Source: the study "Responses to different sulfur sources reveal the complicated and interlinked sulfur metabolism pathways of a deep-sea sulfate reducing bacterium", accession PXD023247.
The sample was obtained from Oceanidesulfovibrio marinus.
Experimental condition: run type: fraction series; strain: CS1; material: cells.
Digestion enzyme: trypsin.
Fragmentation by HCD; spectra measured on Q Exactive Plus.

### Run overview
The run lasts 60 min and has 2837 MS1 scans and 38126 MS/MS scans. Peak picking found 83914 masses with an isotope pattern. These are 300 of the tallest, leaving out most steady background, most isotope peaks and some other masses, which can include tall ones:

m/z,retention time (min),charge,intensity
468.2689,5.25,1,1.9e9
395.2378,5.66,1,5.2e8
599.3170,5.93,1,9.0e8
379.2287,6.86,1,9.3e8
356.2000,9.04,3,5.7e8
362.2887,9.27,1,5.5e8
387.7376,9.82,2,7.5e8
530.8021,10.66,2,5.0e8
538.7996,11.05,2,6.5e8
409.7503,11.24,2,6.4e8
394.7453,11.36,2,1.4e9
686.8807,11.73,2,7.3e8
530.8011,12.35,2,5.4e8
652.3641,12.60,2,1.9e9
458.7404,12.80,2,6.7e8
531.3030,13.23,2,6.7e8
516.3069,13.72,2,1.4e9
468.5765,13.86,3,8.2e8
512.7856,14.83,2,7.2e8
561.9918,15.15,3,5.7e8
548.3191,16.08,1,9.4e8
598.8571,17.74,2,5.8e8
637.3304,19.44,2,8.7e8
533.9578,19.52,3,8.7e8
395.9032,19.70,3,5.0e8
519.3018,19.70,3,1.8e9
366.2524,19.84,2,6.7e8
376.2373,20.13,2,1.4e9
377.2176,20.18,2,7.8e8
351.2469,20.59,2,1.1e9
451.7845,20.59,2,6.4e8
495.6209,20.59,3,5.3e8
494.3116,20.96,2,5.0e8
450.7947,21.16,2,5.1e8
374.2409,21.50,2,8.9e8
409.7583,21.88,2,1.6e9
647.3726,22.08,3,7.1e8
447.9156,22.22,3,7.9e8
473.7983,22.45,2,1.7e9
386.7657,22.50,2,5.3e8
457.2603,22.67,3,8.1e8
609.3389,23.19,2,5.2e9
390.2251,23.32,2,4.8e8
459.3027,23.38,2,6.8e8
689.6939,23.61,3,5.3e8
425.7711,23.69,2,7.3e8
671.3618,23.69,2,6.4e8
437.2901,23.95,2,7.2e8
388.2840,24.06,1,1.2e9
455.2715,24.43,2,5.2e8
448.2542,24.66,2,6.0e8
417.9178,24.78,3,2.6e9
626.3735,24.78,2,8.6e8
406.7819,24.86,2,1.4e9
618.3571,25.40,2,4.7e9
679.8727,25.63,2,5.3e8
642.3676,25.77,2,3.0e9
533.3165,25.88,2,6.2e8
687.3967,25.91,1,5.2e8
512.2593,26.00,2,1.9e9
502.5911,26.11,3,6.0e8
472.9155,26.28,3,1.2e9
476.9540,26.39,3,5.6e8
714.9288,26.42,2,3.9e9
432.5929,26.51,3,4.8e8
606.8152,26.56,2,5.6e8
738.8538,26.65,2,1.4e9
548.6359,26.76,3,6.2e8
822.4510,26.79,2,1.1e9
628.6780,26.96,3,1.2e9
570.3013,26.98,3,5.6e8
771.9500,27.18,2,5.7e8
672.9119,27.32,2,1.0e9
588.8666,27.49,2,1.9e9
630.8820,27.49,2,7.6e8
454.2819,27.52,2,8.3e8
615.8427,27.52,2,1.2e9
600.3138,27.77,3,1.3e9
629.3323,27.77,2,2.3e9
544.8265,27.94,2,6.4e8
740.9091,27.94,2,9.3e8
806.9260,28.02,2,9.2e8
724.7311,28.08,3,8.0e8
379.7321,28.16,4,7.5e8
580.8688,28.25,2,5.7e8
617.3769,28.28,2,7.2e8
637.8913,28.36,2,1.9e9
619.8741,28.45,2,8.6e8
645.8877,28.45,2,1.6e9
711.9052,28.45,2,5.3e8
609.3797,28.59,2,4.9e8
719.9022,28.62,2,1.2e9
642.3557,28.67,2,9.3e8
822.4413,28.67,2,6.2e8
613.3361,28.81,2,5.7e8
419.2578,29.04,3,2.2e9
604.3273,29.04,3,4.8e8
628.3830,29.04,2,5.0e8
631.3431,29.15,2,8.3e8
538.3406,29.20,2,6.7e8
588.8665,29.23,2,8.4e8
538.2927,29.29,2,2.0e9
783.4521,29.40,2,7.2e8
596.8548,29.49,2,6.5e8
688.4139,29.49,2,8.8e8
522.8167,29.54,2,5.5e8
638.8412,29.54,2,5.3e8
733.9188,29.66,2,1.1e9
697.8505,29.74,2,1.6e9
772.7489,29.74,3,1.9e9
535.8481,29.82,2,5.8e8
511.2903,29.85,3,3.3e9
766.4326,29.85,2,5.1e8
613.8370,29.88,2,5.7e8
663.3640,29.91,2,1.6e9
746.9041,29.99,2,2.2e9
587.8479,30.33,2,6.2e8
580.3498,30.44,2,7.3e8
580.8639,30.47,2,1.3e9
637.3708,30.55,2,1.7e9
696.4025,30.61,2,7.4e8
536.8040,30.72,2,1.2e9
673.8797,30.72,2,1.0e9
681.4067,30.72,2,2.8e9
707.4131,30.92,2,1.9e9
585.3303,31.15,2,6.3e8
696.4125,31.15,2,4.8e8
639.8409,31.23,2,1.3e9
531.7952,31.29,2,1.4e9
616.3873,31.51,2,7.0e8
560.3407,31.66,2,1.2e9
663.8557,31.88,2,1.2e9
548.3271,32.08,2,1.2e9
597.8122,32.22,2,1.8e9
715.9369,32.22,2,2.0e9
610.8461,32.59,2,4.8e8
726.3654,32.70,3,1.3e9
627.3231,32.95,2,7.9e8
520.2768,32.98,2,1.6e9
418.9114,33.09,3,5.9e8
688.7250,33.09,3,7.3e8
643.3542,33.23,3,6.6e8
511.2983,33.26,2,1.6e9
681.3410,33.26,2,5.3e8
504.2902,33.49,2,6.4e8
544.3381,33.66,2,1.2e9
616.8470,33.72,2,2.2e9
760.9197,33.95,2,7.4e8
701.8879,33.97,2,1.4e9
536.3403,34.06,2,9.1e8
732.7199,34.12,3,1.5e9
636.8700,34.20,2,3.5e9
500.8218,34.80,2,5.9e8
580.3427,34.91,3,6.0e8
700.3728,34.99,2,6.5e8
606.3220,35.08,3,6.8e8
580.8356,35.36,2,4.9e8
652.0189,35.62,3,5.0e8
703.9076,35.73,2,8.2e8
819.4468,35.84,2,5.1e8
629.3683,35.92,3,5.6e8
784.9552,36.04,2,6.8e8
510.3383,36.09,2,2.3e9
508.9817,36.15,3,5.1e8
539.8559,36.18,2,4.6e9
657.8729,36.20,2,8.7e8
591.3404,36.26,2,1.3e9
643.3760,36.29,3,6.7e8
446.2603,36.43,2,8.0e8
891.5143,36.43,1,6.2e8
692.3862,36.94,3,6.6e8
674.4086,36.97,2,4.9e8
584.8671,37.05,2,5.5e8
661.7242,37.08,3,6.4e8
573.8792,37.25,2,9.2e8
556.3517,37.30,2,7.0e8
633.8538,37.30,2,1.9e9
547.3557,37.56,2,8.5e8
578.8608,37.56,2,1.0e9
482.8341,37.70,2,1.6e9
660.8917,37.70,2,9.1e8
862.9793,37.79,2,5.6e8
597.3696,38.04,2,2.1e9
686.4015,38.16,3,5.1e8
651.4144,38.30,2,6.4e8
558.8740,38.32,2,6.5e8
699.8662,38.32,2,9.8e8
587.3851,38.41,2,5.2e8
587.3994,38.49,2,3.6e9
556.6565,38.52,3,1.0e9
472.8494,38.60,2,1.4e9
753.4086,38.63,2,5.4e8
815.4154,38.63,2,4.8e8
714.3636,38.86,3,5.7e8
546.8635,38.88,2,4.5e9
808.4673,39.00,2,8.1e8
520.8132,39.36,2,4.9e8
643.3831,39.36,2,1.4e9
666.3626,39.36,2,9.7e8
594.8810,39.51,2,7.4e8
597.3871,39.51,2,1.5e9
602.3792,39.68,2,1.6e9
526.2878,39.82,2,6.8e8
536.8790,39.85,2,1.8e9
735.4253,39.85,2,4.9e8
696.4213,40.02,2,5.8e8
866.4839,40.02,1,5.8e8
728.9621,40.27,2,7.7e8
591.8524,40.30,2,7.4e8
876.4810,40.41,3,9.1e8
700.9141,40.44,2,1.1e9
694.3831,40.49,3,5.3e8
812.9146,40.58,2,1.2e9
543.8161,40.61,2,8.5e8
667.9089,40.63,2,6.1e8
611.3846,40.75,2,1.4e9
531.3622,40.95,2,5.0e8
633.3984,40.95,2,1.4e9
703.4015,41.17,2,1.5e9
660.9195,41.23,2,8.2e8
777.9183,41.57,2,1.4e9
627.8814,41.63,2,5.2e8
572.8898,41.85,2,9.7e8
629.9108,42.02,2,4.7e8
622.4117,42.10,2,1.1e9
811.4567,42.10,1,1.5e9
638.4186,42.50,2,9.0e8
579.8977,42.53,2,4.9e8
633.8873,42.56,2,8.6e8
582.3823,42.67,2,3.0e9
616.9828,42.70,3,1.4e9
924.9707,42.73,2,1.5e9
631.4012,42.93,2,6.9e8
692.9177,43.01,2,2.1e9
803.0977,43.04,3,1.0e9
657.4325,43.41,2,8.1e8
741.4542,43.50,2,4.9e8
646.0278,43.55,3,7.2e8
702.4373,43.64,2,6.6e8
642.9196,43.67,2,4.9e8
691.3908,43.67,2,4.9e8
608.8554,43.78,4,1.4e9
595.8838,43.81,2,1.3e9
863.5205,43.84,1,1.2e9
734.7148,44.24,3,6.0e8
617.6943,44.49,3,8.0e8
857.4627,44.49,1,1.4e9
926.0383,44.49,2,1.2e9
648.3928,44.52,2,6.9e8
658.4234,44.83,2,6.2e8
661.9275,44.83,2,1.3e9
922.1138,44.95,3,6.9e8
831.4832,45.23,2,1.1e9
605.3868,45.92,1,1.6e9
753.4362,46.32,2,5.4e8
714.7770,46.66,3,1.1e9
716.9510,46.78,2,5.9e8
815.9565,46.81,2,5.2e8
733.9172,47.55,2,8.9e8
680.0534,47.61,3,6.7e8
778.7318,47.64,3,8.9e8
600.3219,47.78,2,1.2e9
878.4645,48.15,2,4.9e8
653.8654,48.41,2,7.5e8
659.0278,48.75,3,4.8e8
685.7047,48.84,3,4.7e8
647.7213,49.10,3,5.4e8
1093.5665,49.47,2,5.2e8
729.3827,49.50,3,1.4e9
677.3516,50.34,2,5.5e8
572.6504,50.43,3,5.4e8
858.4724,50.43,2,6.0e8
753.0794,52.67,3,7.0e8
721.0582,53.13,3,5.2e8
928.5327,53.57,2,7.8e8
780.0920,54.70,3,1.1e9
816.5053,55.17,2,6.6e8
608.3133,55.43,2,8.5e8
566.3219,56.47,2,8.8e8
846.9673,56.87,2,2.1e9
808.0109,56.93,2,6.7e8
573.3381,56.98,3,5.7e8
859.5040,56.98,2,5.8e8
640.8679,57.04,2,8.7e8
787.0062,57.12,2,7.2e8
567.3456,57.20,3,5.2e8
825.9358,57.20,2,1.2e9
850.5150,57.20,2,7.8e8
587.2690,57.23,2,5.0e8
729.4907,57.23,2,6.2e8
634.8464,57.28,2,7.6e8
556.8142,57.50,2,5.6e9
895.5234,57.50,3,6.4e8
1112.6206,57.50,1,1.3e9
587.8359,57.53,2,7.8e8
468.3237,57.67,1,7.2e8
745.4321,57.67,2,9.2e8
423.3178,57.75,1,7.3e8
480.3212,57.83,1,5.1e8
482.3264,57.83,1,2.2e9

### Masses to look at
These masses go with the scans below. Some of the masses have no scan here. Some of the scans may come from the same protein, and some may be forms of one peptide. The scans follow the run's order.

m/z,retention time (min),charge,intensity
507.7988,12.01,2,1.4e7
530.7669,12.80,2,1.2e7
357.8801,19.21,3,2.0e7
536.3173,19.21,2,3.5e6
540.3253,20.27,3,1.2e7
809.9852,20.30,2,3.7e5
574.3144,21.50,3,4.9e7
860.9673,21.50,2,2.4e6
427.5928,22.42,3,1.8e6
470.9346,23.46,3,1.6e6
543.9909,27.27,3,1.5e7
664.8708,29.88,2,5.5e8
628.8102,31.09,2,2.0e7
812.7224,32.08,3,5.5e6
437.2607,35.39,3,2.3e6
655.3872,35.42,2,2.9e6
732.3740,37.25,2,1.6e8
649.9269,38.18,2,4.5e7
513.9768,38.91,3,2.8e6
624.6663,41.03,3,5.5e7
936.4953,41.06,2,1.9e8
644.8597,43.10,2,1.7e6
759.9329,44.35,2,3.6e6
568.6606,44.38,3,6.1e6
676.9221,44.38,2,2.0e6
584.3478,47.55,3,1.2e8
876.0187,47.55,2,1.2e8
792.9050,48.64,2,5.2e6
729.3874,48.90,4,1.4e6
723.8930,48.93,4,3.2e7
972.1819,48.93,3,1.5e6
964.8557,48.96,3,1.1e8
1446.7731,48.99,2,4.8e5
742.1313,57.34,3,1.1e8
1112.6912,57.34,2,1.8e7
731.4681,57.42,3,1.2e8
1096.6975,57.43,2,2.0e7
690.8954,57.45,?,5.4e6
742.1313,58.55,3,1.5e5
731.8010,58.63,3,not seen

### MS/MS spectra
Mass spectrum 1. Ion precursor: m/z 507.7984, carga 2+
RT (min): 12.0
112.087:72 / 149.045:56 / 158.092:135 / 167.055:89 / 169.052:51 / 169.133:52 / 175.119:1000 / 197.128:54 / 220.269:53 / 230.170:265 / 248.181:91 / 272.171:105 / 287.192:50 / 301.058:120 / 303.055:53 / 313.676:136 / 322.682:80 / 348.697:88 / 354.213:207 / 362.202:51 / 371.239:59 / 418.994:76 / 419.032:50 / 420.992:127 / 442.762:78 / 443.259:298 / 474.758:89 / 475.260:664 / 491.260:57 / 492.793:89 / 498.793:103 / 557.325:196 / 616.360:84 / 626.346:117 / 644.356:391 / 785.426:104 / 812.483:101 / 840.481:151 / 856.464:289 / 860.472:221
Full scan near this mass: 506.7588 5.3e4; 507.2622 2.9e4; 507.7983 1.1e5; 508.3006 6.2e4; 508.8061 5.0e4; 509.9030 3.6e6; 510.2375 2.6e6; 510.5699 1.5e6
What each peak is:
175.119,y1
371.239,y3
287.192,b1
557.325,b4
644.356,b5
840.481,b7
158.092,y1-NH3
354.213,y3-NH3
626.346,b5-H2O
616.360,a5
812.483,a7
498.793,parent-H2O^2+
112.087,immonium R-NH3
230.170,intact tag
Possible sequences:
1. [+229.1629]-GGVNSPVR, 0.95

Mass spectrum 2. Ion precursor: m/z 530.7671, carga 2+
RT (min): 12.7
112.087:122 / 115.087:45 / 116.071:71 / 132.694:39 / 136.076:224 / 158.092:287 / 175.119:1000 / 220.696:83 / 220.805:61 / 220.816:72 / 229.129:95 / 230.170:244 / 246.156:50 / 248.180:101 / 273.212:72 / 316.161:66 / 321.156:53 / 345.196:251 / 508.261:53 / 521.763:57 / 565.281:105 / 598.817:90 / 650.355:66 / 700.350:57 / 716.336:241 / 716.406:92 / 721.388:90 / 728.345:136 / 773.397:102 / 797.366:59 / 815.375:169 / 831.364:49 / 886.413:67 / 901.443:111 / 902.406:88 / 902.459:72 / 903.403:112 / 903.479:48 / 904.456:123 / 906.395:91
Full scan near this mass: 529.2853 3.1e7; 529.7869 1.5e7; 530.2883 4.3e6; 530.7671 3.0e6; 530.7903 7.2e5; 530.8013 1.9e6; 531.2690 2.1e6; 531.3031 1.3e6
What each peak is:
175.119,y1
246.156,y2
716.336,y6
345.196,b1
508.261,b2
565.281,b3
728.345,b4
815.375,b5
886.413,b6
158.092,y1-NH3
229.129,y2-NH3
316.161,y3-NH3
797.366,b5-H2O
700.350,a4
521.763,parent-H2O^2+
112.087,immonium R-NH3
136.076,immonium Y
230.170,intact tag
Possible sequences:
1. [+229.1629]-DYGYSAR, 0.99

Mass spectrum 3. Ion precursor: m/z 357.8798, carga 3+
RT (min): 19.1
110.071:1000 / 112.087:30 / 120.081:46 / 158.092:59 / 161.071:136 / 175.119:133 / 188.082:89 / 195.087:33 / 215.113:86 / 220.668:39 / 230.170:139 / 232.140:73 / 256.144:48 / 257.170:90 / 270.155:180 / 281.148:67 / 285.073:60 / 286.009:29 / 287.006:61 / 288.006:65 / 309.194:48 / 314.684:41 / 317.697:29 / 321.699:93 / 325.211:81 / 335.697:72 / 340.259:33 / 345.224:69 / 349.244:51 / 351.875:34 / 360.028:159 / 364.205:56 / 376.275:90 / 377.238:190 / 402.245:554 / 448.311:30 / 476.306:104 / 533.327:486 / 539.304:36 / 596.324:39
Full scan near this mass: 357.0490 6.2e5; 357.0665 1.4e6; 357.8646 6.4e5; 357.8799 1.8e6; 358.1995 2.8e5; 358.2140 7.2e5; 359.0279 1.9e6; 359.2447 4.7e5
What each peak is:
175.119,y1
232.140,y2
345.224,y3
402.245,y4
539.304,y5
270.155,y5^2+
596.324,y6
377.238,b1
476.306,b2
533.327,b3
335.697,b4^2+
364.205,b5^2+
158.092,y1-NH3
215.113,y2-NH3
349.244,a1
448.311,a2
351.875,parent-H2O^3+
195.087,internal-GH
110.071,immonium H
112.087,immonium R-NH3
120.081,immonium F
230.170,intact tag
Possible sequences:
1. [+229.1629]-FVGHGIGR, 0.99

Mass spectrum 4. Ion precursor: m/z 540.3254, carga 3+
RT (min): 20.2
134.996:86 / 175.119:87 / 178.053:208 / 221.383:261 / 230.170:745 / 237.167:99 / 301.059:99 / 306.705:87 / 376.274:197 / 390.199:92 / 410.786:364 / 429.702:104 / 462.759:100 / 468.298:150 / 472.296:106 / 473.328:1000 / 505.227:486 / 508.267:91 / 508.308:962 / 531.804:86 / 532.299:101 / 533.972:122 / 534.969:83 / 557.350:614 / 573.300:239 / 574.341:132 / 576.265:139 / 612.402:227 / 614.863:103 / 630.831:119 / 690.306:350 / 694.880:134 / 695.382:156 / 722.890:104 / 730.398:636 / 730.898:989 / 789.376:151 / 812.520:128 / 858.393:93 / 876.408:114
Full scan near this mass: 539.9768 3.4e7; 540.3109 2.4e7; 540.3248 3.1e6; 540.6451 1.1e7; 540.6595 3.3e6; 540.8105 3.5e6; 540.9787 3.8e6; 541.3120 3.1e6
What each peak is:
376.274,y1
410.786,y3^2+
468.298,y4^2+
574.341,y6^2+
472.296,b2
230.170,intact tag
Possible sequences:
1. [+229.1629]-IEPDDSK[+229.1629]K[+229.1629], 0.90
Apparently also in the isolation window: [+229.1629]-C[+57.0215]DANVSIRPK[+229.1629], charge 3, m/z 539.98; its peaks: y2 473.328, b2 505.227, b3 576.265, b4 690.306, b5 789.376, b6 876.408

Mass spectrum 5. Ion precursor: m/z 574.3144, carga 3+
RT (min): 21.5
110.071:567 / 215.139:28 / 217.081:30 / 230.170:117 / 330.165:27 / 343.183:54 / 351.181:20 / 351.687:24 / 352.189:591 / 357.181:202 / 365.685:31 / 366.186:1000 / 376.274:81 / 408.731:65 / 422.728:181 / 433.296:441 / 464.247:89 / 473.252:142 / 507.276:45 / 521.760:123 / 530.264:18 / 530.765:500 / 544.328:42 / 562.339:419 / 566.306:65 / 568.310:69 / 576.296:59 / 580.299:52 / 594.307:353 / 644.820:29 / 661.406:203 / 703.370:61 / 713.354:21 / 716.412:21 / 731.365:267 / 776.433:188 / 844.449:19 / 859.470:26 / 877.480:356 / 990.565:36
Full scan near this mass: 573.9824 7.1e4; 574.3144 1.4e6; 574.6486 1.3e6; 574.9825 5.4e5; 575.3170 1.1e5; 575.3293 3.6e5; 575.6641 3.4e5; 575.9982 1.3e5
What each peak is:
376.274,y1
433.296,y2
562.339,y3
661.406,y4
776.433,y5
877.480,y6
990.565,y7
507.276,b3
594.307,b4
731.365,b5
366.186,b5^2+
844.449,b6
422.728,b6^2+
473.252,b7^2+
530.765,b8^2+
580.299,b9^2+
644.820,b10^2+
544.328,y3-H2O
859.470,y6-H2O
576.296,b4-H2O
713.354,b5-H2O
357.181,b5-H2O^2+
464.247,b7-H2O^2+
521.760,b8-H2O^2+
703.370,a5
568.310,parent-H2O^3+
215.139,internal-IT
217.081,internal-TD
330.165,internal-ITD
110.071,immonium H
230.170,intact tag
Possible sequences:
1. [+229.1629]-GYGSHITDVEGK[+229.1629], 0.99

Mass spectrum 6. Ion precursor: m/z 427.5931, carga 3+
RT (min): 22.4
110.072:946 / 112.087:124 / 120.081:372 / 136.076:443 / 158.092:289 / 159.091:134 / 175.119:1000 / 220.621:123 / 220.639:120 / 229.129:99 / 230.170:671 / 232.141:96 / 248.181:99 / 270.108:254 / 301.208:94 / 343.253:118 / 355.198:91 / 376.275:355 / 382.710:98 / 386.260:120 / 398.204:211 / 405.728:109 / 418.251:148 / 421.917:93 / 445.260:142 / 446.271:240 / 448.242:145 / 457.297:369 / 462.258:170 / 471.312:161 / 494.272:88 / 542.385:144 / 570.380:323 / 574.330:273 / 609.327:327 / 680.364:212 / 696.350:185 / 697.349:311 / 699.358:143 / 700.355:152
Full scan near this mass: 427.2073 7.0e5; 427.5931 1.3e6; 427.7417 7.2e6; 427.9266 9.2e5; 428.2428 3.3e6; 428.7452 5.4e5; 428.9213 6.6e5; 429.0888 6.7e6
What each peak is:
175.119,y1
446.271,y4
574.330,y5
343.253,b1
457.297,b2
570.380,b3
418.251,b5^2+
158.092,y1-NH3
445.260,b6-NH3^2+
542.385,a3
421.917,parent-NH3^3+
110.072,immonium H
112.087,immonium R-NH3
230.170,intact tag
Possible sequences:
1. [+229.1629]-INIHQASLR, 0.99

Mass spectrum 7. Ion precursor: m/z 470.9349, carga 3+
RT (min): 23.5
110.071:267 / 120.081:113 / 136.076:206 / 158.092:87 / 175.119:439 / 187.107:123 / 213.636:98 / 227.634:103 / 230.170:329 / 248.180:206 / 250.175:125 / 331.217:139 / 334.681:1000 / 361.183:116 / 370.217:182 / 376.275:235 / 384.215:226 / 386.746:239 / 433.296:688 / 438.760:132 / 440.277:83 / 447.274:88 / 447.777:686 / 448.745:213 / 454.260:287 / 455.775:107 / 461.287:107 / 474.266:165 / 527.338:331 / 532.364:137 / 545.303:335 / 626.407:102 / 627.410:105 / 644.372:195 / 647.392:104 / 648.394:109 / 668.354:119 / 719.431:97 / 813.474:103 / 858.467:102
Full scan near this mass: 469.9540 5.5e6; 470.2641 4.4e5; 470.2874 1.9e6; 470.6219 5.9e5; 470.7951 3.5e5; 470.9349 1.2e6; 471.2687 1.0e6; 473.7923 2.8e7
What each peak is:
175.119,y1
361.183,y3
474.266,y4
545.303,y5
644.372,y6
858.467,y8
454.260,b2
227.634,b2^2+
668.354,b4
334.681,b4^2+
384.215,b5^2+
158.092,y1-NH3
110.071,immonium H
230.170,intact tag
Possible sequences:
1. [+229.1629]-SHVDVVALGER, 0.99

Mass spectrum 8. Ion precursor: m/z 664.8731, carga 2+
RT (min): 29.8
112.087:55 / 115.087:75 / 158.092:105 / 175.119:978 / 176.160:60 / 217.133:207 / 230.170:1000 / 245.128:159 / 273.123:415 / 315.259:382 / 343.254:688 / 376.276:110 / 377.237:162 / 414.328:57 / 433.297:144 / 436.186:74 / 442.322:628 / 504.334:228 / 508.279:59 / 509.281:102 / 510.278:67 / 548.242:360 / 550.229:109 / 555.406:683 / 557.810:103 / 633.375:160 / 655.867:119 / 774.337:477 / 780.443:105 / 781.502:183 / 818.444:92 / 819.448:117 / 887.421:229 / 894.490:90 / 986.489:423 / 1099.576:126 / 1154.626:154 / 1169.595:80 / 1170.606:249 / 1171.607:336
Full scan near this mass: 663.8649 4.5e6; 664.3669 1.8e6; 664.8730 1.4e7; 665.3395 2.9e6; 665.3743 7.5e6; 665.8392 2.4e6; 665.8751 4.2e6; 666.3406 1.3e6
What each peak is:
175.119,y1
548.242,y5
774.337,y7
887.421,y8
986.489,y9
343.254,b1
442.322,b2
555.406,b3
781.502,b5
1154.626,b9
158.092,y1-NH3
273.123,y2-NH3
315.259,a1
414.328,a2
655.867,parent-H2O^2+
112.087,immonium R-NH3
230.170,intact tag
Possible sequences:
1. [+229.1629]-IVLPEGNSDR, 0.99

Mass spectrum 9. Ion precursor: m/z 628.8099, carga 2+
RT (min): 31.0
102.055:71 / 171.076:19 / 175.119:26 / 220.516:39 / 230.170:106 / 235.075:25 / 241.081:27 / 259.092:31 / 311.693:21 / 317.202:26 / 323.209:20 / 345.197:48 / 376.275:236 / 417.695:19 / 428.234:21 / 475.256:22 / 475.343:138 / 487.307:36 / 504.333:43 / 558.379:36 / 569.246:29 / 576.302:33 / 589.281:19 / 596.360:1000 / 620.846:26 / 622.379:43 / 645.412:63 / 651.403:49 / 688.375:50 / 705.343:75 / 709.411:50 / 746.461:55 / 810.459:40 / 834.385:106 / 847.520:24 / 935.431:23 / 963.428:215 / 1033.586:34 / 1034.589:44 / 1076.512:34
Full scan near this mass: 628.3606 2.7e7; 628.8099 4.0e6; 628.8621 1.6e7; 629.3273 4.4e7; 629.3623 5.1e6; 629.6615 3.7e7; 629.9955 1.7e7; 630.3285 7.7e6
What each peak is:
175.119,y1
576.302,b3
935.431,b6
102.055,immonium E
230.170,intact tag
Possible sequences:
1. [+229.1629]-AM[+15.9949]QTEEFR, 0.90

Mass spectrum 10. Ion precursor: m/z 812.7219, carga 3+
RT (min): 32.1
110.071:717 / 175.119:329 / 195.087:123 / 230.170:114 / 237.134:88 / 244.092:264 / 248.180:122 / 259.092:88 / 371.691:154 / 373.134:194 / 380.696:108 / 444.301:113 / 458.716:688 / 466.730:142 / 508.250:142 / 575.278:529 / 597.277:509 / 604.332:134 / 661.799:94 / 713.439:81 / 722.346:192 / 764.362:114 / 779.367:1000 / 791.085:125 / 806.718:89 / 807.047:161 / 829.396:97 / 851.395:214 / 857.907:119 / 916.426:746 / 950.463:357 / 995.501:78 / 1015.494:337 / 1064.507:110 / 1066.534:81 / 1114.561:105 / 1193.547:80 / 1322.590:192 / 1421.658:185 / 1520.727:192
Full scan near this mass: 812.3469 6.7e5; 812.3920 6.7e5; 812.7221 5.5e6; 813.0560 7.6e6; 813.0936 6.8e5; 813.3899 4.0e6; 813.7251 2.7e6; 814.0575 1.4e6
What each peak is:
175.119,y1
575.278,y5
722.346,y6
779.367,y7
916.426,y8
458.716,y8^2+
1015.494,y9
508.250,y9^2+
1114.561,y10
444.301,b2
604.332,b3
764.362,b4
851.395,b5
950.463,b6
1064.507,b7
1193.547,b8
1322.590,b9
1421.658,b10
1520.727,b11
829.396,b12^2+
857.907,b13^2+
806.718,parent-H2O^3+
807.047,parent-NH3^3+
195.087,internal-HG
237.134,internal-VH
244.092,internal-NE
259.092,internal-EE
373.134,internal-NEE
110.071,immonium H
230.170,intact tag
Possible sequences:
1. [+229.1629]-TLC[+57.0215]C[+57.0215]SVNEEVVHGFPSSER, 0.99

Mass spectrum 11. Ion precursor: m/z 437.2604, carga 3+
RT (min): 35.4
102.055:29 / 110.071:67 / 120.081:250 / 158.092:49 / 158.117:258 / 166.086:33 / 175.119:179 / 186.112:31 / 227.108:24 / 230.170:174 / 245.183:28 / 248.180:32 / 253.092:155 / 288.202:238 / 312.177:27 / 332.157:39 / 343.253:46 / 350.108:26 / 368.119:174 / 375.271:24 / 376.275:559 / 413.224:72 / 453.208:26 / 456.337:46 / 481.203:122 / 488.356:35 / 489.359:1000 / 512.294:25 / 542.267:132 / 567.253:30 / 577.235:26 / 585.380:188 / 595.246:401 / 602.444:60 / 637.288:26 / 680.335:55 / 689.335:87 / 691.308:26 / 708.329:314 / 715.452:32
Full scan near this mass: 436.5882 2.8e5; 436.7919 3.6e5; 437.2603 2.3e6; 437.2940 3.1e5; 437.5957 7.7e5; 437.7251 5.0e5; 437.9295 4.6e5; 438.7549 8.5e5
What each peak is:
376.275,y1
489.359,y2
245.183,y2^2+
602.444,y3
253.092,b2
368.119,b3
481.203,b4
595.246,b5
708.329,b6
350.108,b3-H2O
577.235,b5-H2O
691.308,b6-NH3
453.208,a4
567.253,a5
680.335,a6
110.071,immonium H
230.170,intact tag
Possible sequences:
1. DHDINLILK[+229.1629], 0.99

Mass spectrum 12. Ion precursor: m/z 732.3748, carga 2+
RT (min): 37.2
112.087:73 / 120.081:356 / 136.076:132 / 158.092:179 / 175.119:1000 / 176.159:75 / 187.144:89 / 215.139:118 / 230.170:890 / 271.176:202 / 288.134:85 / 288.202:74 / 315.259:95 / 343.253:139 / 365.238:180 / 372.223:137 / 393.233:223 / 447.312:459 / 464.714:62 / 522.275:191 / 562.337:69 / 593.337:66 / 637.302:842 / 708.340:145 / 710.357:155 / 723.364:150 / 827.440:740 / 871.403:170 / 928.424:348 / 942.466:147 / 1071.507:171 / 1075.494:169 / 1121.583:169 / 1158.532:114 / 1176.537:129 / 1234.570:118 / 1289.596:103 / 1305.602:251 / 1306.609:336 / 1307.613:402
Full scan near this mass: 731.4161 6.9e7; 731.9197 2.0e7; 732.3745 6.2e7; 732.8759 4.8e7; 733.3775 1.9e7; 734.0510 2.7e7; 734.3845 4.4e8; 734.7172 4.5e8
What each peak is:
175.119,y1
288.202,y2
593.337,y5
827.440,y7
942.466,y8
1071.507,y9
393.233,b1
522.275,b2
637.302,b3
708.340,b4
871.403,b5
928.424,b6
1075.494,b7
1176.537,b8
158.092,y1-NH3
271.176,y2-NH3
372.223,y3-NH3
1158.532,b8-H2O
365.238,a1
723.364,parent-H2O^2+
187.144,internal-TL-CO
215.139,internal-TL
112.087,immonium R-NH3
120.081,immonium F
136.076,immonium Y
230.170,intact tag
Possible sequences:
1. [+229.1629]-YEDAYGFTLR, 0.99

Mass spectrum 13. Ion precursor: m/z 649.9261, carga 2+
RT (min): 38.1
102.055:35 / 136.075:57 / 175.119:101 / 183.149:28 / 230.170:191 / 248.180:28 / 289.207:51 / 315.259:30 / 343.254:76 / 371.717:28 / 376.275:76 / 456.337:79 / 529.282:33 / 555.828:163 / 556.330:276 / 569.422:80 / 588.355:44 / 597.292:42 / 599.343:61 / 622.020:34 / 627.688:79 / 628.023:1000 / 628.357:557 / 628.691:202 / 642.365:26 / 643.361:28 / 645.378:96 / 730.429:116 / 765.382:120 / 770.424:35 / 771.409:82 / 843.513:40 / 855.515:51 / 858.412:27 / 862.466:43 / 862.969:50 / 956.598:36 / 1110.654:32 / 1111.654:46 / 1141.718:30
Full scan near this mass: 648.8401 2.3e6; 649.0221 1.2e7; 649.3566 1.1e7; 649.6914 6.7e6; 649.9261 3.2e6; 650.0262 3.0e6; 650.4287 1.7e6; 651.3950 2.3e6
What each peak is:
376.275,y1
730.429,y4
843.513,y5
956.598,y6
343.254,b1
456.337,b2
569.422,b3
315.259,a1
102.055,immonium E
230.170,intact tag
Possible sequences:
1. [+229.1629]-IILPQEK[+229.1629], 0.90

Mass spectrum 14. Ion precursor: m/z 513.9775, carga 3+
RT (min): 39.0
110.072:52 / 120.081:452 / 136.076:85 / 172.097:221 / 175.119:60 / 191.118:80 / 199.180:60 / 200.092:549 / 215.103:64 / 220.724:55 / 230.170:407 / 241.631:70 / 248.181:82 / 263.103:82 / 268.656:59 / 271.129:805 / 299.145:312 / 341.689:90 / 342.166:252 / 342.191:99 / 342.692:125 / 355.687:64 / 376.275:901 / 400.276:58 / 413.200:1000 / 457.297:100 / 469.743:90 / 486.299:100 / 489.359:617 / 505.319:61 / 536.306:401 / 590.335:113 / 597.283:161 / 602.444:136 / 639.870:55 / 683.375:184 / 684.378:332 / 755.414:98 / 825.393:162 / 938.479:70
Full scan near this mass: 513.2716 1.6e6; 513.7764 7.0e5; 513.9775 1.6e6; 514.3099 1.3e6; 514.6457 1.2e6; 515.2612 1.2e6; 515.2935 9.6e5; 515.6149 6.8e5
Compared with scan 11, this peptide measures about 230.15 Da heavier. Recurring here: scan 11's y1, y2 and y3. Moved by the same mass: that scan's b5 to 825.393, b6 to 938.479.
What each peak is:
376.275,y1
489.359,y2
602.444,y3
241.631,b2^2+
597.283,b3
299.145,b3^2+
355.687,b4^2+
825.393,b5
413.200,b5^2+
938.479,b6
469.743,b6^2+
110.072,immonium H
230.170,intact tag
Possible sequences:
1. [+229.1629]-DHDIN[+0.9840]LILK[+229.1629], 0.99

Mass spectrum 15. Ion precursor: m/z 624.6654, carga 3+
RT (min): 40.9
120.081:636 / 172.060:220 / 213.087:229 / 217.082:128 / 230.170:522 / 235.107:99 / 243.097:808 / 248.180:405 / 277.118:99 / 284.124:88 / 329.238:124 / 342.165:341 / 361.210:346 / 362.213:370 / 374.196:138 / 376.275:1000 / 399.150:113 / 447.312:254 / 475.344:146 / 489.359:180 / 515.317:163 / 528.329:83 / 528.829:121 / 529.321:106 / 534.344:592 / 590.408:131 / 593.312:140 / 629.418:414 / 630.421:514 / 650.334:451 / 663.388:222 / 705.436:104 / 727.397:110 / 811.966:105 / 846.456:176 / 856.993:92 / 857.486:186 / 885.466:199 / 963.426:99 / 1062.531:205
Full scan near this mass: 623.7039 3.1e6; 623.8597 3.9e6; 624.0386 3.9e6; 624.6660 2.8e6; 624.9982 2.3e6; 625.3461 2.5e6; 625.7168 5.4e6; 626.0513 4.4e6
What each peak is:
376.275,y1
447.312,y2
534.344,y3
663.388,y4
593.312,b3
650.334,b4
846.456,b6
1062.531,b8
120.081,immonium F
230.170,intact tag
Possible sequences:
1. [+229.1629]-FTDGPVTDFESAK[+229.1629], 0.99

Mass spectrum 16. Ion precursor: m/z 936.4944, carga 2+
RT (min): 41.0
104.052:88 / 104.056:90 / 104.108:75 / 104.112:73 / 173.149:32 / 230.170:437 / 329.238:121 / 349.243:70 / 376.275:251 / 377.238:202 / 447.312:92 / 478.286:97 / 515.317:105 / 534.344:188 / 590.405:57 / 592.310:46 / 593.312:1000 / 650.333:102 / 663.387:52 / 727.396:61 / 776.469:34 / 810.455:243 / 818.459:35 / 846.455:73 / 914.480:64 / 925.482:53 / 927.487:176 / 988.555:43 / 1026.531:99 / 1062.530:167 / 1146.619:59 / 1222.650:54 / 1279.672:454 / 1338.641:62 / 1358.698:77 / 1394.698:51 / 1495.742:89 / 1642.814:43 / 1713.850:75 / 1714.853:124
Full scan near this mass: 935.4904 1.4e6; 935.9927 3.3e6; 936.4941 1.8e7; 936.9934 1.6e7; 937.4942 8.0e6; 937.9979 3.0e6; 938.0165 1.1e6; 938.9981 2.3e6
Same neutral mass as scan 15, at another charge and at about the same time. The peaks in common include that scan's b3, b4, b6, b8, y1, y2, y3 and y4.
What each peak is:
376.275,y1
447.312,y2
534.344,y3
663.387,y4
810.455,y5
925.482,y6
1026.531,y7
1222.650,y9
1279.672,y10
1394.698,y11
1495.742,y12
377.238,b1
478.286,b2
593.312,b3
650.333,b4
846.455,b6
1062.530,b8
1338.641,b10
349.243,a1
818.459,a6
927.487,parent-H2O^2+
230.170,intact tag
Possible sequences:
1. [+229.1629]-FTDGPVTDFESAK[+229.1629], 0.99

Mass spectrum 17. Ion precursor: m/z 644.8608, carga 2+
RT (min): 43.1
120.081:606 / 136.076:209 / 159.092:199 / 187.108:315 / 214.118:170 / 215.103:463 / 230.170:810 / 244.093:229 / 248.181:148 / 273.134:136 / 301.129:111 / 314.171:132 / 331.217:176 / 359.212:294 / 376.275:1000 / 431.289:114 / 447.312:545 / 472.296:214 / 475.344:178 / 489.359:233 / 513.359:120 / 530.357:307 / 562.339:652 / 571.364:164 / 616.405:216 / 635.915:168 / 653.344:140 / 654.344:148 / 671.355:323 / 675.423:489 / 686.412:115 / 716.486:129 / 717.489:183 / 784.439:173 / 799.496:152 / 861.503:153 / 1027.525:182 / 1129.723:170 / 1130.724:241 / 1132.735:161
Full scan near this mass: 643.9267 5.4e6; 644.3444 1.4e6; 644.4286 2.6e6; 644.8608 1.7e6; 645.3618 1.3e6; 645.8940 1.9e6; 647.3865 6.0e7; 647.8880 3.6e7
What each peak is:
376.275,y1
447.312,y2
562.339,y3
675.423,y4
861.503,y5
215.103,b2
314.171,b3
187.108,a2
159.092,immonium W
230.170,intact tag
Possible sequences:
1. DVVNWLDAK[+229.1629], 0.99

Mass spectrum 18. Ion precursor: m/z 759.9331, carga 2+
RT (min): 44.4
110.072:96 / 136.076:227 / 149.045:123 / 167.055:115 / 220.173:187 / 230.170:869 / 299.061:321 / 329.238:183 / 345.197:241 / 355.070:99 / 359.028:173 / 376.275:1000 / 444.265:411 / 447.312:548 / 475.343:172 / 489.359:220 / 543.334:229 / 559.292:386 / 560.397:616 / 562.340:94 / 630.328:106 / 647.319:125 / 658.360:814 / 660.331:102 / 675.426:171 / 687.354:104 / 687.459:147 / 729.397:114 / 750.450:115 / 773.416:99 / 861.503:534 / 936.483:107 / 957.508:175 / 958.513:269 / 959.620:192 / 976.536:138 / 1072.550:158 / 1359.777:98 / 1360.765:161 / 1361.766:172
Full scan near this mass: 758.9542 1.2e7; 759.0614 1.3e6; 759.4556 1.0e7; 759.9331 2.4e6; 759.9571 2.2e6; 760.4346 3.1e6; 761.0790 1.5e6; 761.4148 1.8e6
Relative to scan 17, the neutral mass is about 230.14 Da heavier. Shared peaks include that scan's y1, y2, y3, y4 and y5.
What each peak is:
376.275,y1
447.312,y2
562.340,y3
675.426,y4
861.503,y5
976.536,y6
345.197,b1
444.265,b2
543.334,b3
658.360,b4
1072.550,b7
958.513,y6-H2O
230.170,intact tag
Possible sequences:
1. [+229.1629]-DVVN[+0.9840]WLDAK[+229.1629], 0.99

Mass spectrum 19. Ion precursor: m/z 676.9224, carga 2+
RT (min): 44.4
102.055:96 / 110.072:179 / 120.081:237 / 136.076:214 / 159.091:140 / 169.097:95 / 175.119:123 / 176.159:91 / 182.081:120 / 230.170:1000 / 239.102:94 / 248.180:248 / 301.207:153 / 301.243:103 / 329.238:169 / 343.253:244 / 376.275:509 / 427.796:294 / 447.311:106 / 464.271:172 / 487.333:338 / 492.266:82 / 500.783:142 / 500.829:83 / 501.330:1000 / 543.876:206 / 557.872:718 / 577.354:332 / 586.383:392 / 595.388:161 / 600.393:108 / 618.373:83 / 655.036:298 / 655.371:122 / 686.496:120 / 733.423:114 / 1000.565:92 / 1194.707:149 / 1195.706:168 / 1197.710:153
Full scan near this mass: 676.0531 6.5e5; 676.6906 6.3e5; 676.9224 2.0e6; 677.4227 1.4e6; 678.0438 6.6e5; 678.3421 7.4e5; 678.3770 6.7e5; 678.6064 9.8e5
What each peak is:
182.081,y1
239.102,y2
329.238,b1
686.496,b2
427.796,b4^2+
501.330,b5^2+
557.872,b6^2+
586.383,b7^2+
301.243,a1
120.081,immonium F
136.076,immonium Y
230.170,intact tag
Possible sequences:
1. [+229.1629]-VK[+229.1629]PAFLGY, 0.99

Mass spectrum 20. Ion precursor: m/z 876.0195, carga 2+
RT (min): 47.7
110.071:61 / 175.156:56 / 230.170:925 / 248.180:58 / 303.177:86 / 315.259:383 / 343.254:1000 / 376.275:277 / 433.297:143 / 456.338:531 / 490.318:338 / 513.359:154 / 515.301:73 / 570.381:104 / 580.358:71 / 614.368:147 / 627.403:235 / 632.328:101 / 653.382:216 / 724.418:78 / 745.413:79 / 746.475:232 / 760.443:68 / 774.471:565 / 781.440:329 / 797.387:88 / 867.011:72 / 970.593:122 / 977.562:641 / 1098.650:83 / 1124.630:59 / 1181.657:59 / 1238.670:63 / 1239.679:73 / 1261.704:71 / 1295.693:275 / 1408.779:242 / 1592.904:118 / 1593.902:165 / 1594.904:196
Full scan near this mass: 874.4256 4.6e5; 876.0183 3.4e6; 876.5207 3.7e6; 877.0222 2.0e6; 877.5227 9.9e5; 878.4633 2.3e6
What each peak is:
376.275,y1
433.297,y2
490.318,y3
653.382,y4
724.418,y5
781.440,y6
977.562,y8
1124.630,y9
1181.657,y10
1238.670,y11
1295.693,y12
1408.779,y13
343.254,b1
456.338,b2
513.359,b3
570.381,b4
627.403,b5
774.471,b6
970.593,b8
1098.650,b10
1261.704,b11
315.259,a1
746.475,a6
867.011,parent-H2O^2+
230.170,intact tag
1239.679,y11 isotope
Possible sequences:
1. [+229.1629]-IIGGGFPVGAYGGK[+229.1629], 0.99

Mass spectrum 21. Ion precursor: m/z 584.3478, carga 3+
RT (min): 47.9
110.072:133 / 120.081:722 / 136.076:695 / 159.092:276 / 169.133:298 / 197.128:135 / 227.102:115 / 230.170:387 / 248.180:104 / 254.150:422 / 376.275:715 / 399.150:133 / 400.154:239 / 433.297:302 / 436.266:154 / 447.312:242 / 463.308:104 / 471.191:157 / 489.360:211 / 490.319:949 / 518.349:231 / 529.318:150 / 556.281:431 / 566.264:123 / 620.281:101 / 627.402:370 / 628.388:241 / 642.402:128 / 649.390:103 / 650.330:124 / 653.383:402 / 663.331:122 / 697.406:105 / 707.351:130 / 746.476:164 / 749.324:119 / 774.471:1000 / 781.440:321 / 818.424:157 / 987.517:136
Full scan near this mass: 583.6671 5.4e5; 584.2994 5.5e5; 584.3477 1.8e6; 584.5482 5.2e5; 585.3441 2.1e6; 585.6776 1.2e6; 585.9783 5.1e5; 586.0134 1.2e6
Same neutral mass as scan 20, at another charge and at about the same time. The peaks in common include that scan's b5, b6, y1, y2, y3, y4 and y6.
What each peak is:
376.275,y1
433.297,y2
490.319,y3
653.383,y4
781.440,y6
627.402,b5
774.471,b6
746.476,a6
169.133,internal-PV-CO
197.128,internal-PV
254.150,internal-PVG
120.081,immonium F
136.076,immonium Y
230.170,intact tag
Possible sequences:
1. [+229.1629]-IIGGGFPVGAYGGK[+229.1629], 0.99

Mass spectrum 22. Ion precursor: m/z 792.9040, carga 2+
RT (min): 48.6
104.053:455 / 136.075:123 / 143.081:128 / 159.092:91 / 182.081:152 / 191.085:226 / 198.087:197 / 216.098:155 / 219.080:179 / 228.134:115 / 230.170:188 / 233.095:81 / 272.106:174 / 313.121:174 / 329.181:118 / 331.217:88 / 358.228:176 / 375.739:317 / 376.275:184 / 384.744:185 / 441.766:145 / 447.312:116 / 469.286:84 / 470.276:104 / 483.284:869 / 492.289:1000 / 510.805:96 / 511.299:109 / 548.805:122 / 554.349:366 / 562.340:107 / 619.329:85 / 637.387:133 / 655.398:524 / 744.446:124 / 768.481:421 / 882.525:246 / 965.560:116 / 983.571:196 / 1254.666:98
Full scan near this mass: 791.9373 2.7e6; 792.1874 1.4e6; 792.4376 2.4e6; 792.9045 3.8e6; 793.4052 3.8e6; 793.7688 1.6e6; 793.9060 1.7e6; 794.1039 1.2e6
What each peak is:
182.081,y1
313.121,y2
358.228,b2
554.349,b4
655.398,b5
768.481,b6
882.525,b7
983.571,b8
637.387,b5-H2O
965.560,b8-H2O
1254.666,b11-H2O
329.181,internal-TLN
104.053,immonium M
136.075,immonium Y
230.170,intact tag
Possible sequences:
1. [+229.1629]-GAPVTLNTMASMY, 0.99

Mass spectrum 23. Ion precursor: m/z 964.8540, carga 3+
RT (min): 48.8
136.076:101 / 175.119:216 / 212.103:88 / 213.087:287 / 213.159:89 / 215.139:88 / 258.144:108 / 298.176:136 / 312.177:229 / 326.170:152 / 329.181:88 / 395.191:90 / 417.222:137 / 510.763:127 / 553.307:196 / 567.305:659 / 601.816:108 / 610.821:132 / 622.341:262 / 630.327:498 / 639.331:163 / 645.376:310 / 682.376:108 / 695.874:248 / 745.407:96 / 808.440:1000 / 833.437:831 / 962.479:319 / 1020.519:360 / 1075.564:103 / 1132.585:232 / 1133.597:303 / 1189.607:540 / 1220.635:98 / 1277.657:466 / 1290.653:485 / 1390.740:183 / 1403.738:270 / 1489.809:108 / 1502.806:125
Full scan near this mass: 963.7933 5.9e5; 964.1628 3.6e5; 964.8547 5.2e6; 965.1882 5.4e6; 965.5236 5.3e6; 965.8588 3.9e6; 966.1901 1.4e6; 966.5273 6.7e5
What each peak is:
175.119,y1
312.177,y2
622.341,y5
833.437,y7
417.222,y7^2+
962.479,y8
1075.564,y9
1132.585,y10
1189.607,y11
1290.653,y12
1403.738,y13
1502.806,y14
645.376,b4
808.440,b5
1020.519,b7
1133.597,b8
1220.635,b9
1277.657,b10
1390.740,b11
1489.809,b12
212.103,internal-PN
213.087,internal-PD
213.159,internal-IV
215.139,internal-LT
258.144,internal-ISG
326.170,internal-PDI
329.181,internal-LTGG
136.076,immonium Y
Possible sequences:
1. [+229.1629]-LSSQYPDISGIVLTGGIEPNPNVHR, 0.99

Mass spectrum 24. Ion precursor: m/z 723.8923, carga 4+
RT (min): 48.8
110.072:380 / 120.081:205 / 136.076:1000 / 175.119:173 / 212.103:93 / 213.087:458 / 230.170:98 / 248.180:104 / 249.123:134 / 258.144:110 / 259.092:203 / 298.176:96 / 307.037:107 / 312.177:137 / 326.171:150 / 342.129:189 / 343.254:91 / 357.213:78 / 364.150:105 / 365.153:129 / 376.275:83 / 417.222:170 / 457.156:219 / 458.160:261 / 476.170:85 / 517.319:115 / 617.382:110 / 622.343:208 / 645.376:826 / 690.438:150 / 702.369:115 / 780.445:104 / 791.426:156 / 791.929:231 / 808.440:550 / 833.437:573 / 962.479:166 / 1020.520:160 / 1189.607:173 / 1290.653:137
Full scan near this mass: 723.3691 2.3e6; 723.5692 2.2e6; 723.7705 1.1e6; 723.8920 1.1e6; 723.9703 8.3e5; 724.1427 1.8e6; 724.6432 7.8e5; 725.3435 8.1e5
The same neutral mass as scan 23, in a different charge state and at about the same time. Shared peaks include scan 23's y1, y2, y5, y7, y7^2+, y8, y11 and y12.
What each peak is:
175.119,y1
312.177,y2
622.343,y5
833.437,y7
417.222,y7^2+
962.479,y8
1189.607,y11
1290.653,y12
702.369,y13^2+
343.254,b1
517.319,b3
645.376,b4
808.440,b5
1020.520,b7
617.382,a4
780.445,a5
212.103,internal-PN
213.087,internal-PD
258.144,internal-ISG
326.171,internal-PDI
357.213,internal-SGIV
110.072,immonium H
136.076,immonium Y
230.170,intact tag
Possible sequences:
1. [+229.1629]-LSSQYPDISGIVLTGGIEPNPNVHR, 0.99

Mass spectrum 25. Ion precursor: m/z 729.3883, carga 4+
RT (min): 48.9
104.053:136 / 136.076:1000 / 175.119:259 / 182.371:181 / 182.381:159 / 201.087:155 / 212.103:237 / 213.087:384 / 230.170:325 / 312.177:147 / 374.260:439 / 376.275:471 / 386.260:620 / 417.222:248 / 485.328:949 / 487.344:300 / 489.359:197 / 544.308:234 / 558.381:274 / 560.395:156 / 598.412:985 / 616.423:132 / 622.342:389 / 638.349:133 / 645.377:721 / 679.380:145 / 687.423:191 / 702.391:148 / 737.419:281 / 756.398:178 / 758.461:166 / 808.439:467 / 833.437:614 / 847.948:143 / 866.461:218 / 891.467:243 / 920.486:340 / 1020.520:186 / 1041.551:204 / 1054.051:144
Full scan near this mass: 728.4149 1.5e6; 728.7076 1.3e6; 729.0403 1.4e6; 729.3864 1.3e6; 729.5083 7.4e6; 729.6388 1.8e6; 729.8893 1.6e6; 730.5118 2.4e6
What each peak is:
175.119,y1
312.177,y2
622.342,y5
833.437,y7
417.222,y7^2+
847.948,y16^2+
891.467,y17^2+
1054.051,y20^2+
645.377,b4
808.439,b5
1020.520,b7
136.076,immonium Y
230.170,intact tag
Possible sequences:
1. [+229.1629]-LSSQYPDISGIVLTGGIEPNPNVHR and a sodium ion in place of a proton (+21.982 Da), position not fixed by the fragments, 0.40

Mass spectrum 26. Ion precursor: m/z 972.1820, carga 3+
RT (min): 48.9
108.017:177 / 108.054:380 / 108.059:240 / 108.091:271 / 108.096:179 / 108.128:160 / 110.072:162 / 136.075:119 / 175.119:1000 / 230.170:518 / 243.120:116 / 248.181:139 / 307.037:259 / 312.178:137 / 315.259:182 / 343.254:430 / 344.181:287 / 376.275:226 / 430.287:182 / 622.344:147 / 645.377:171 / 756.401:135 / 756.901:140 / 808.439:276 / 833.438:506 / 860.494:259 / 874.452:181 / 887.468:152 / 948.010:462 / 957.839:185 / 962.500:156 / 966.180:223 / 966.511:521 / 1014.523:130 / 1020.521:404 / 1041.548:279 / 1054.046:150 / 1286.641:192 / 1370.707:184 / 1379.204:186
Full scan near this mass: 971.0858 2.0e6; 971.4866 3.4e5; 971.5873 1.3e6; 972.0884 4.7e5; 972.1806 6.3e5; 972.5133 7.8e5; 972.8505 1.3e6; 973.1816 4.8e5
What each peak is: nothing assigned
Possible sequences: no reliable match

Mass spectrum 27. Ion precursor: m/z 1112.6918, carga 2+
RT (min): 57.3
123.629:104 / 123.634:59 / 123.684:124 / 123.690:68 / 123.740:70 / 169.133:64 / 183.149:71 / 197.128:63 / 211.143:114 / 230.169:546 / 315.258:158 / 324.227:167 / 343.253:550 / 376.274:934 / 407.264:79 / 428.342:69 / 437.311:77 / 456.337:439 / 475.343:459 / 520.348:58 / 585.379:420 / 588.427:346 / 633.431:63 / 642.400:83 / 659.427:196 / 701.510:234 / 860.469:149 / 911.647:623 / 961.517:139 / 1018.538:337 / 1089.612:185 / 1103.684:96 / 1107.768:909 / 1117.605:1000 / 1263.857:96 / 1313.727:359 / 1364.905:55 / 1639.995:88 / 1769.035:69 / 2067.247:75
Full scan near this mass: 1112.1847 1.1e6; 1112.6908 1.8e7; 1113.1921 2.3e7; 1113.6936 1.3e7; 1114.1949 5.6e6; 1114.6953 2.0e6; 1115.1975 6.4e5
What each peak is:
376.274,y1
475.343,y2
588.427,y3
701.510,y4
911.647,y6
1107.768,y8
1263.857,y10
1364.905,y11
1639.995,y13
1769.035,y14
343.253,b1
456.337,b2
585.379,b3
642.400,b4
860.469,b5
961.517,b6
1018.538,b7
1117.605,b8
1313.727,b10
315.258,a1
428.342,a2
1089.612,a8
1103.684,parent-H2O^2+
169.133,internal-VP-CO
183.149,internal-PI-CO
197.128,internal-VP
211.143,internal-PI
324.227,internal-PIL
407.264,internal-PVPI
437.311,internal-PILL
520.348,internal-PVPIL
633.431,internal-PVPILL
230.169,intact tag
Possible sequences:
1. [+229.1629]-LIEGW[+31.9898]TGVPVPILLVK[+229.1629], 0.90

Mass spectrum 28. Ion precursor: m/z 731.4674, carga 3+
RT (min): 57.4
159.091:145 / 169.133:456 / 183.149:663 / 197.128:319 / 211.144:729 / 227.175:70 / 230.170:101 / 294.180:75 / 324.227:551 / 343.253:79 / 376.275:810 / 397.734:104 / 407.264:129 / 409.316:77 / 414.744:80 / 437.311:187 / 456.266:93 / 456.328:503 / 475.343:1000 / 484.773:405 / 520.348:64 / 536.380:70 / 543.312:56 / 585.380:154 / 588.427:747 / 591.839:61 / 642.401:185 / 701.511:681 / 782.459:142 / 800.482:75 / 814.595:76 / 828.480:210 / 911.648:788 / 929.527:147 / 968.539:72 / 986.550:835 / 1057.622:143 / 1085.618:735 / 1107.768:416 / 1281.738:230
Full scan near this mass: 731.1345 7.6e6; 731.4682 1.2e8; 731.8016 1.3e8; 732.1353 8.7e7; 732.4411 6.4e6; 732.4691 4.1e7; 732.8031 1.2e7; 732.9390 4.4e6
Compared with scan 27, this peptide measures about 31.99 Da lighter. Recurring here: scan 27's b3, b4, y1, y2, y3, y4, y6 and y8. Moved by the same mass: that scan's b5 to 828.480, b6 to 929.527, b7 to 986.550, b8 to 1085.618, b10 to 1281.738.
What each peak is:
376.275,y1
475.343,y2
588.427,y3
701.511,y4
814.595,y5
911.648,y6
456.328,y6^2+
1107.768,y8
343.253,b1
585.380,b3
642.401,b4
828.480,b5
929.527,b6
986.550,b7
1085.618,b8
1281.738,b10
968.539,b7-H2O
800.482,a5
1057.622,a8
169.133,internal-VP-CO
183.149,internal-PI-CO
197.128,internal-VP
211.144,internal-PI
227.175,internal-IL
294.180,internal-PVP
324.227,internal-PIL
407.264,internal-PVPI
437.311,internal-PILL
520.348,internal-PVPIL
536.380,internal-PILLV
159.091,immonium W
230.170,intact tag
Possible sequences:
1. [+229.1629]-LIEGWTGVPVPILLVK[+229.1629], 0.99

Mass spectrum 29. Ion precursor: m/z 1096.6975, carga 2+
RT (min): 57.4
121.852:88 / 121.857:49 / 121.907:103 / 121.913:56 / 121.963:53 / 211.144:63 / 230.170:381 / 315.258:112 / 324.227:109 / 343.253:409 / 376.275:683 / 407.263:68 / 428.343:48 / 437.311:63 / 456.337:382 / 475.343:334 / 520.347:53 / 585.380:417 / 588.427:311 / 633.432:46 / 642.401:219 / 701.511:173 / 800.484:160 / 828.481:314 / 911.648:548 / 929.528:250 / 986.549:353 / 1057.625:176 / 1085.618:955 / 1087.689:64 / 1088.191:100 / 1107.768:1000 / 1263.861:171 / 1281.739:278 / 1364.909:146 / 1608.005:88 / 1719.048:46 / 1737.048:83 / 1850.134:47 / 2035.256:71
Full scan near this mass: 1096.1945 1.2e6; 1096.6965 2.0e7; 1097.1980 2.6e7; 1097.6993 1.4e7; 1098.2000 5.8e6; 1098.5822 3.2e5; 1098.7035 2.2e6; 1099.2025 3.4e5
Same neutral mass as scan 28, at another charge and at about the same time. The peaks in common include that scan's b8, b10, y1, y2, y3, y4, y6 and y8.
What each peak is:
376.275,y1
475.343,y2
588.427,y3
701.511,y4
911.648,y6
1107.768,y8
1263.861,y10
1364.909,y11
1608.005,y13
1737.048,y14
1850.134,y15
343.253,b1
456.337,b2
585.380,b3
642.401,b4
828.481,b5
929.528,b6
986.549,b7
1085.618,b8
1281.739,b10
1719.048,y14-H2O
315.258,a1
428.343,a2
800.484,a5
1057.625,a8
1087.689,parent-H2O^2+
211.144,internal-PI
324.227,internal-PIL
407.263,internal-PVPI
437.311,internal-PILL
520.347,internal-PVPIL
633.432,internal-PVPILL
230.170,intact tag
1088.191,parent-H2O^2+ isotope
Possible sequences:
1. [+229.1629]-LIEGWTGVPVPILLVK[+229.1629], 0.99

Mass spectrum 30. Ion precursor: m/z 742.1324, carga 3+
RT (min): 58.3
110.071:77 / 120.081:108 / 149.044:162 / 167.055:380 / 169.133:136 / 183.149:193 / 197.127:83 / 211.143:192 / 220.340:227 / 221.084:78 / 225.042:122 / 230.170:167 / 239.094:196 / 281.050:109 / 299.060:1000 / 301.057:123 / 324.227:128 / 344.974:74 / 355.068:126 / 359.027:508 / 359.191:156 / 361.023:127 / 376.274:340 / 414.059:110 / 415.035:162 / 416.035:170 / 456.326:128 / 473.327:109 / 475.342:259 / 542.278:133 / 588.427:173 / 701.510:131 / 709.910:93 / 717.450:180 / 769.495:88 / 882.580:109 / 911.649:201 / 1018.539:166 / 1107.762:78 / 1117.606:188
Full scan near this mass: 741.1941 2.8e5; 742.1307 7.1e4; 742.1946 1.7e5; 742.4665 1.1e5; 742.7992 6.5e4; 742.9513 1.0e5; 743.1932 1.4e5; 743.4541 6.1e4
What each peak is:
376.274,y1
475.342,y2
588.427,y3
701.510,y4
911.649,y6
456.326,y6^2+
1107.762,y8
1018.539,b7
1117.606,b8
324.227,internal-PIL
230.170,intact tag
Possible sequences:
1. [+229.1629]-LIEGW[+31.9898]TGVPVPILLVK[+229.1629], 0.35

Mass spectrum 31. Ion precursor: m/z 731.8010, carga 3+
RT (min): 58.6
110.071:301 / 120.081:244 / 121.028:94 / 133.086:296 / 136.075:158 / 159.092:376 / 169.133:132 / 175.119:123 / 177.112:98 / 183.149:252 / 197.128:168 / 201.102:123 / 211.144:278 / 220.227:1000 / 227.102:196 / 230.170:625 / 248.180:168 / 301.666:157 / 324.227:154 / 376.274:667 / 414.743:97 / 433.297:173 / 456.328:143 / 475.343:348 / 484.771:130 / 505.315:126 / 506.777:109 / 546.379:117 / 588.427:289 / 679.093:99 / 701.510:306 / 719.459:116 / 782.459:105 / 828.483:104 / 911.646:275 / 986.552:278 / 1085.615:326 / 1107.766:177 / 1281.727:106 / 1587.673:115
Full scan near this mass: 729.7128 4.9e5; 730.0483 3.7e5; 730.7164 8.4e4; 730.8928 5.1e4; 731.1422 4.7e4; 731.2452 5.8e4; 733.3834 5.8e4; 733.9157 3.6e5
What each peak is:
376.274,y1
475.343,y2
588.427,y3
701.510,y4
911.646,y6
456.328,y6^2+
1107.766,y8
828.483,b5
986.552,b7
1085.615,b8
1281.727,b10
324.227,internal-PIL
159.092,immonium W
230.170,intact tag
Possible sequences:
1. [+229.1629]-LIEGWTGVPVPILLVK[+229.1629] isolated at M+1, 0.99

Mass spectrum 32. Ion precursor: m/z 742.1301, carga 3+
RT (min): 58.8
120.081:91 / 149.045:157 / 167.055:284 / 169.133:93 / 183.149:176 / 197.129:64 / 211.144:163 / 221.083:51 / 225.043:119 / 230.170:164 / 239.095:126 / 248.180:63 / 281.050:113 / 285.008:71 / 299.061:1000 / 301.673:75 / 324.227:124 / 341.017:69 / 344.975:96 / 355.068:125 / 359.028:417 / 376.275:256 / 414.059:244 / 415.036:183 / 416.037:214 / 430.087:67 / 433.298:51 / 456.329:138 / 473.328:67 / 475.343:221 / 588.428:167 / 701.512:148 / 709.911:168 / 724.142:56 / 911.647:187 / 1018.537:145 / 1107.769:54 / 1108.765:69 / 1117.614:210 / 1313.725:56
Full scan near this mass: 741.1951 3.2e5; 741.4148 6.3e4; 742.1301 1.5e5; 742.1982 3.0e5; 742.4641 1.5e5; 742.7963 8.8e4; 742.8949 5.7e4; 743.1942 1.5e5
What each peak is:
376.275,y1
475.343,y2
588.428,y3
701.512,y4
911.647,y6
456.329,y6^2+
1107.769,y8
1018.537,b7
1117.614,b8
1313.725,b10
324.227,internal-PIL
230.170,intact tag
1108.765,y8 isotope
Possible sequences:
1. [+229.1629]-LIEGW[+31.9898]TGVPVPILLVK[+229.1629], 0.35

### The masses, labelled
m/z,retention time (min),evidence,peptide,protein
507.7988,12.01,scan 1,[+229.1629]-GGVNSPVR,hemL
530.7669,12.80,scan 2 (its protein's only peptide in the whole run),[+229.1629]-DYGYSAR,Transcriptional regulator (A0A6P1ZCQ5) (rests on one peptide)
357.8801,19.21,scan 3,[+229.1629]-FVGHGIGR,map
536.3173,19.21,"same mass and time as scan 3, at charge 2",[+229.1629]-FVGHGIGR,map
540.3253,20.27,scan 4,[+229.1629]-IEPDDSK[+229.1629]K[+229.1629],Phosphate acetyltransferase (A0ABX6NIH9)
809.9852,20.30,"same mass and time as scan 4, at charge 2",[+229.1629]-IEPDDSK[+229.1629]K[+229.1629],Phosphate acetyltransferase (A0ABX6NIH9)
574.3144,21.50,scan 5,[+229.1629]-GYGSHITDVEGK[+229.1629],hemL
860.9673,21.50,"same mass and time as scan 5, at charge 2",[+229.1629]-GYGSHITDVEGK[+229.1629],hemL
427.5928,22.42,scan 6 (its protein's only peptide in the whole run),[+229.1629]-INIHQASLR,rnhB (rests on one peptide)
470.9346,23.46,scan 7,[+229.1629]-SHVDVVALGER,Phosphate acetyltransferase (A0ABX6NIH9)
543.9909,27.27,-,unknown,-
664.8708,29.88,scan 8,[+229.1629]-IVLPEGNSDR,Phosphate acetyltransferase (A0ABX6NIH9)
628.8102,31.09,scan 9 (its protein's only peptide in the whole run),[+229.1629]-AM[+15.9949]QTEEFR,HTH-type transcriptional regulatory protein TyrR (A0ABX6NKX0) (rests on one peptide)
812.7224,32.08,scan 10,[+229.1629]-TLC[+57.0215]C[+57.0215]SVNEEVVHGFPSSER,map
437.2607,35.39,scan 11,DHDINLILK[+229.1629],Phosphate acetyltransferase (A0ABX6NIH9)
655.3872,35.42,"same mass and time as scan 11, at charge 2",DHDINLILK[+229.1629],Phosphate acetyltransferase (A0ABX6NIH9)
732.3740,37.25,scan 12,[+229.1629]-YEDAYGFTLR,Phosphate acetyltransferase (A0ABX6NIH9)
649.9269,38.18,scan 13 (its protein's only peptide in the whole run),[+229.1629]-IILPQEK[+229.1629],Iron-regulated protein (A0ABX6NEU6) (rests on one peptide)
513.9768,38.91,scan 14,[+229.1629]-DHDIN[+0.9840]LILK[+229.1629],Phosphate acetyltransferase (A0ABX6NIH9)
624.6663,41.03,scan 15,[+229.1629]-FTDGPVTDFESAK[+229.1629],hemL
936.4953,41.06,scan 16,[+229.1629]-FTDGPVTDFESAK[+229.1629],hemL
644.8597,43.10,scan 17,DVVNWLDAK[+229.1629],Phosphate acetyltransferase (A0ABX6NIH9)
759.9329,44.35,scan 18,[+229.1629]-DVVN[+0.9840]WLDAK[+229.1629],Phosphate acetyltransferase (A0ABX6NIH9)
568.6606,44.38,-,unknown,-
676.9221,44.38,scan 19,[+229.1629]-VK[+229.1629]PAFLGY,map
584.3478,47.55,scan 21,[+229.1629]-IIGGGFPVGAYGGK[+229.1629],hemL
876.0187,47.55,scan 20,[+229.1629]-IIGGGFPVGAYGGK[+229.1629],hemL
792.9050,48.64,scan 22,[+229.1629]-GAPVTLNTMASMY,hemL
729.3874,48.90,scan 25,"[+229.1629]-LSSQYPDISGIVLTGGIEPNPNVHR, carrying a sodium ion in place of a proton (+21.982 Da) at an undetermined site (only a guess)","Phosphate acetyltransferase (A0ABX6NIH9), if the peptide is right"
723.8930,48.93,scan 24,[+229.1629]-LSSQYPDISGIVLTGGIEPNPNVHR,Phosphate acetyltransferase (A0ABX6NIH9)
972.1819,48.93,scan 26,unknown,-
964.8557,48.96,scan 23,[+229.1629]-LSSQYPDISGIVLTGGIEPNPNVHR,Phosphate acetyltransferase (A0ABX6NIH9)
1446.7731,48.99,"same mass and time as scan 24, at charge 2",[+229.1629]-LSSQYPDISGIVLTGGIEPNPNVHR,Phosphate acetyltransferase (A0ABX6NIH9)
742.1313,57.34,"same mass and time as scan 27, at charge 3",[+229.1629]-LIEGW[+31.9898]TGVPVPILLVK[+229.1629],Phosphate acetyltransferase (A0ABX6NIH9)
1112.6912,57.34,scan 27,[+229.1629]-LIEGW[+31.9898]TGVPVPILLVK[+229.1629],Phosphate acetyltransferase (A0ABX6NIH9)
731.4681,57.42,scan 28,[+229.1629]-LIEGWTGVPVPILLVK[+229.1629],Phosphate acetyltransferase (A0ABX6NIH9)
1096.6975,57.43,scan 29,[+229.1629]-LIEGWTGVPVPILLVK[+229.1629],Phosphate acetyltransferase (A0ABX6NIH9)
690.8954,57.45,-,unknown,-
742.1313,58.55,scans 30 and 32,[+229.1629]-LIEGW[+31.9898]TGVPVPILLVK[+229.1629] (only a guess),"Phosphate acetyltransferase (A0ABX6NIH9), if the peptide is right"
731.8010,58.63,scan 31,[+229.1629]-LIEGWTGVPVPILLVK[+229.1629] isolated at M+1,Phosphate acetyltransferase (A0ABX6NIH9)

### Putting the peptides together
- Scans 1, 5, 15, 16, 20, 21 and 22: 5 peptides of Glutamate-1-semialdehyde 2,1-aminomutase (hemL, A0A6P1ZE28). These scans cover residues 17-24, 39-50, 266-279, 342-354 and 358-370 of its 422 residues.
- Scans 3, 10 and 19: 3 peptides of Methionine aminopeptidase (map, A0A6P1ZDX2). These scans cover residues 58-65, 71-89 and 171-178 of its 255 residues.
- Scans 4, 7, 8, 11, 12, 14, 17, 18, 23, 24, 27, 28, 29 and 31: 8 peptides of Phosphate acetyltransferase (E8L03_10970, A0ABX6NIH9). These scans cover residues 52-60, 68-77, 219-227, 280-320, 337-344, 354-364 and 393-402 of its 704 residues. Scans 25, 30 and 32 may belong here too.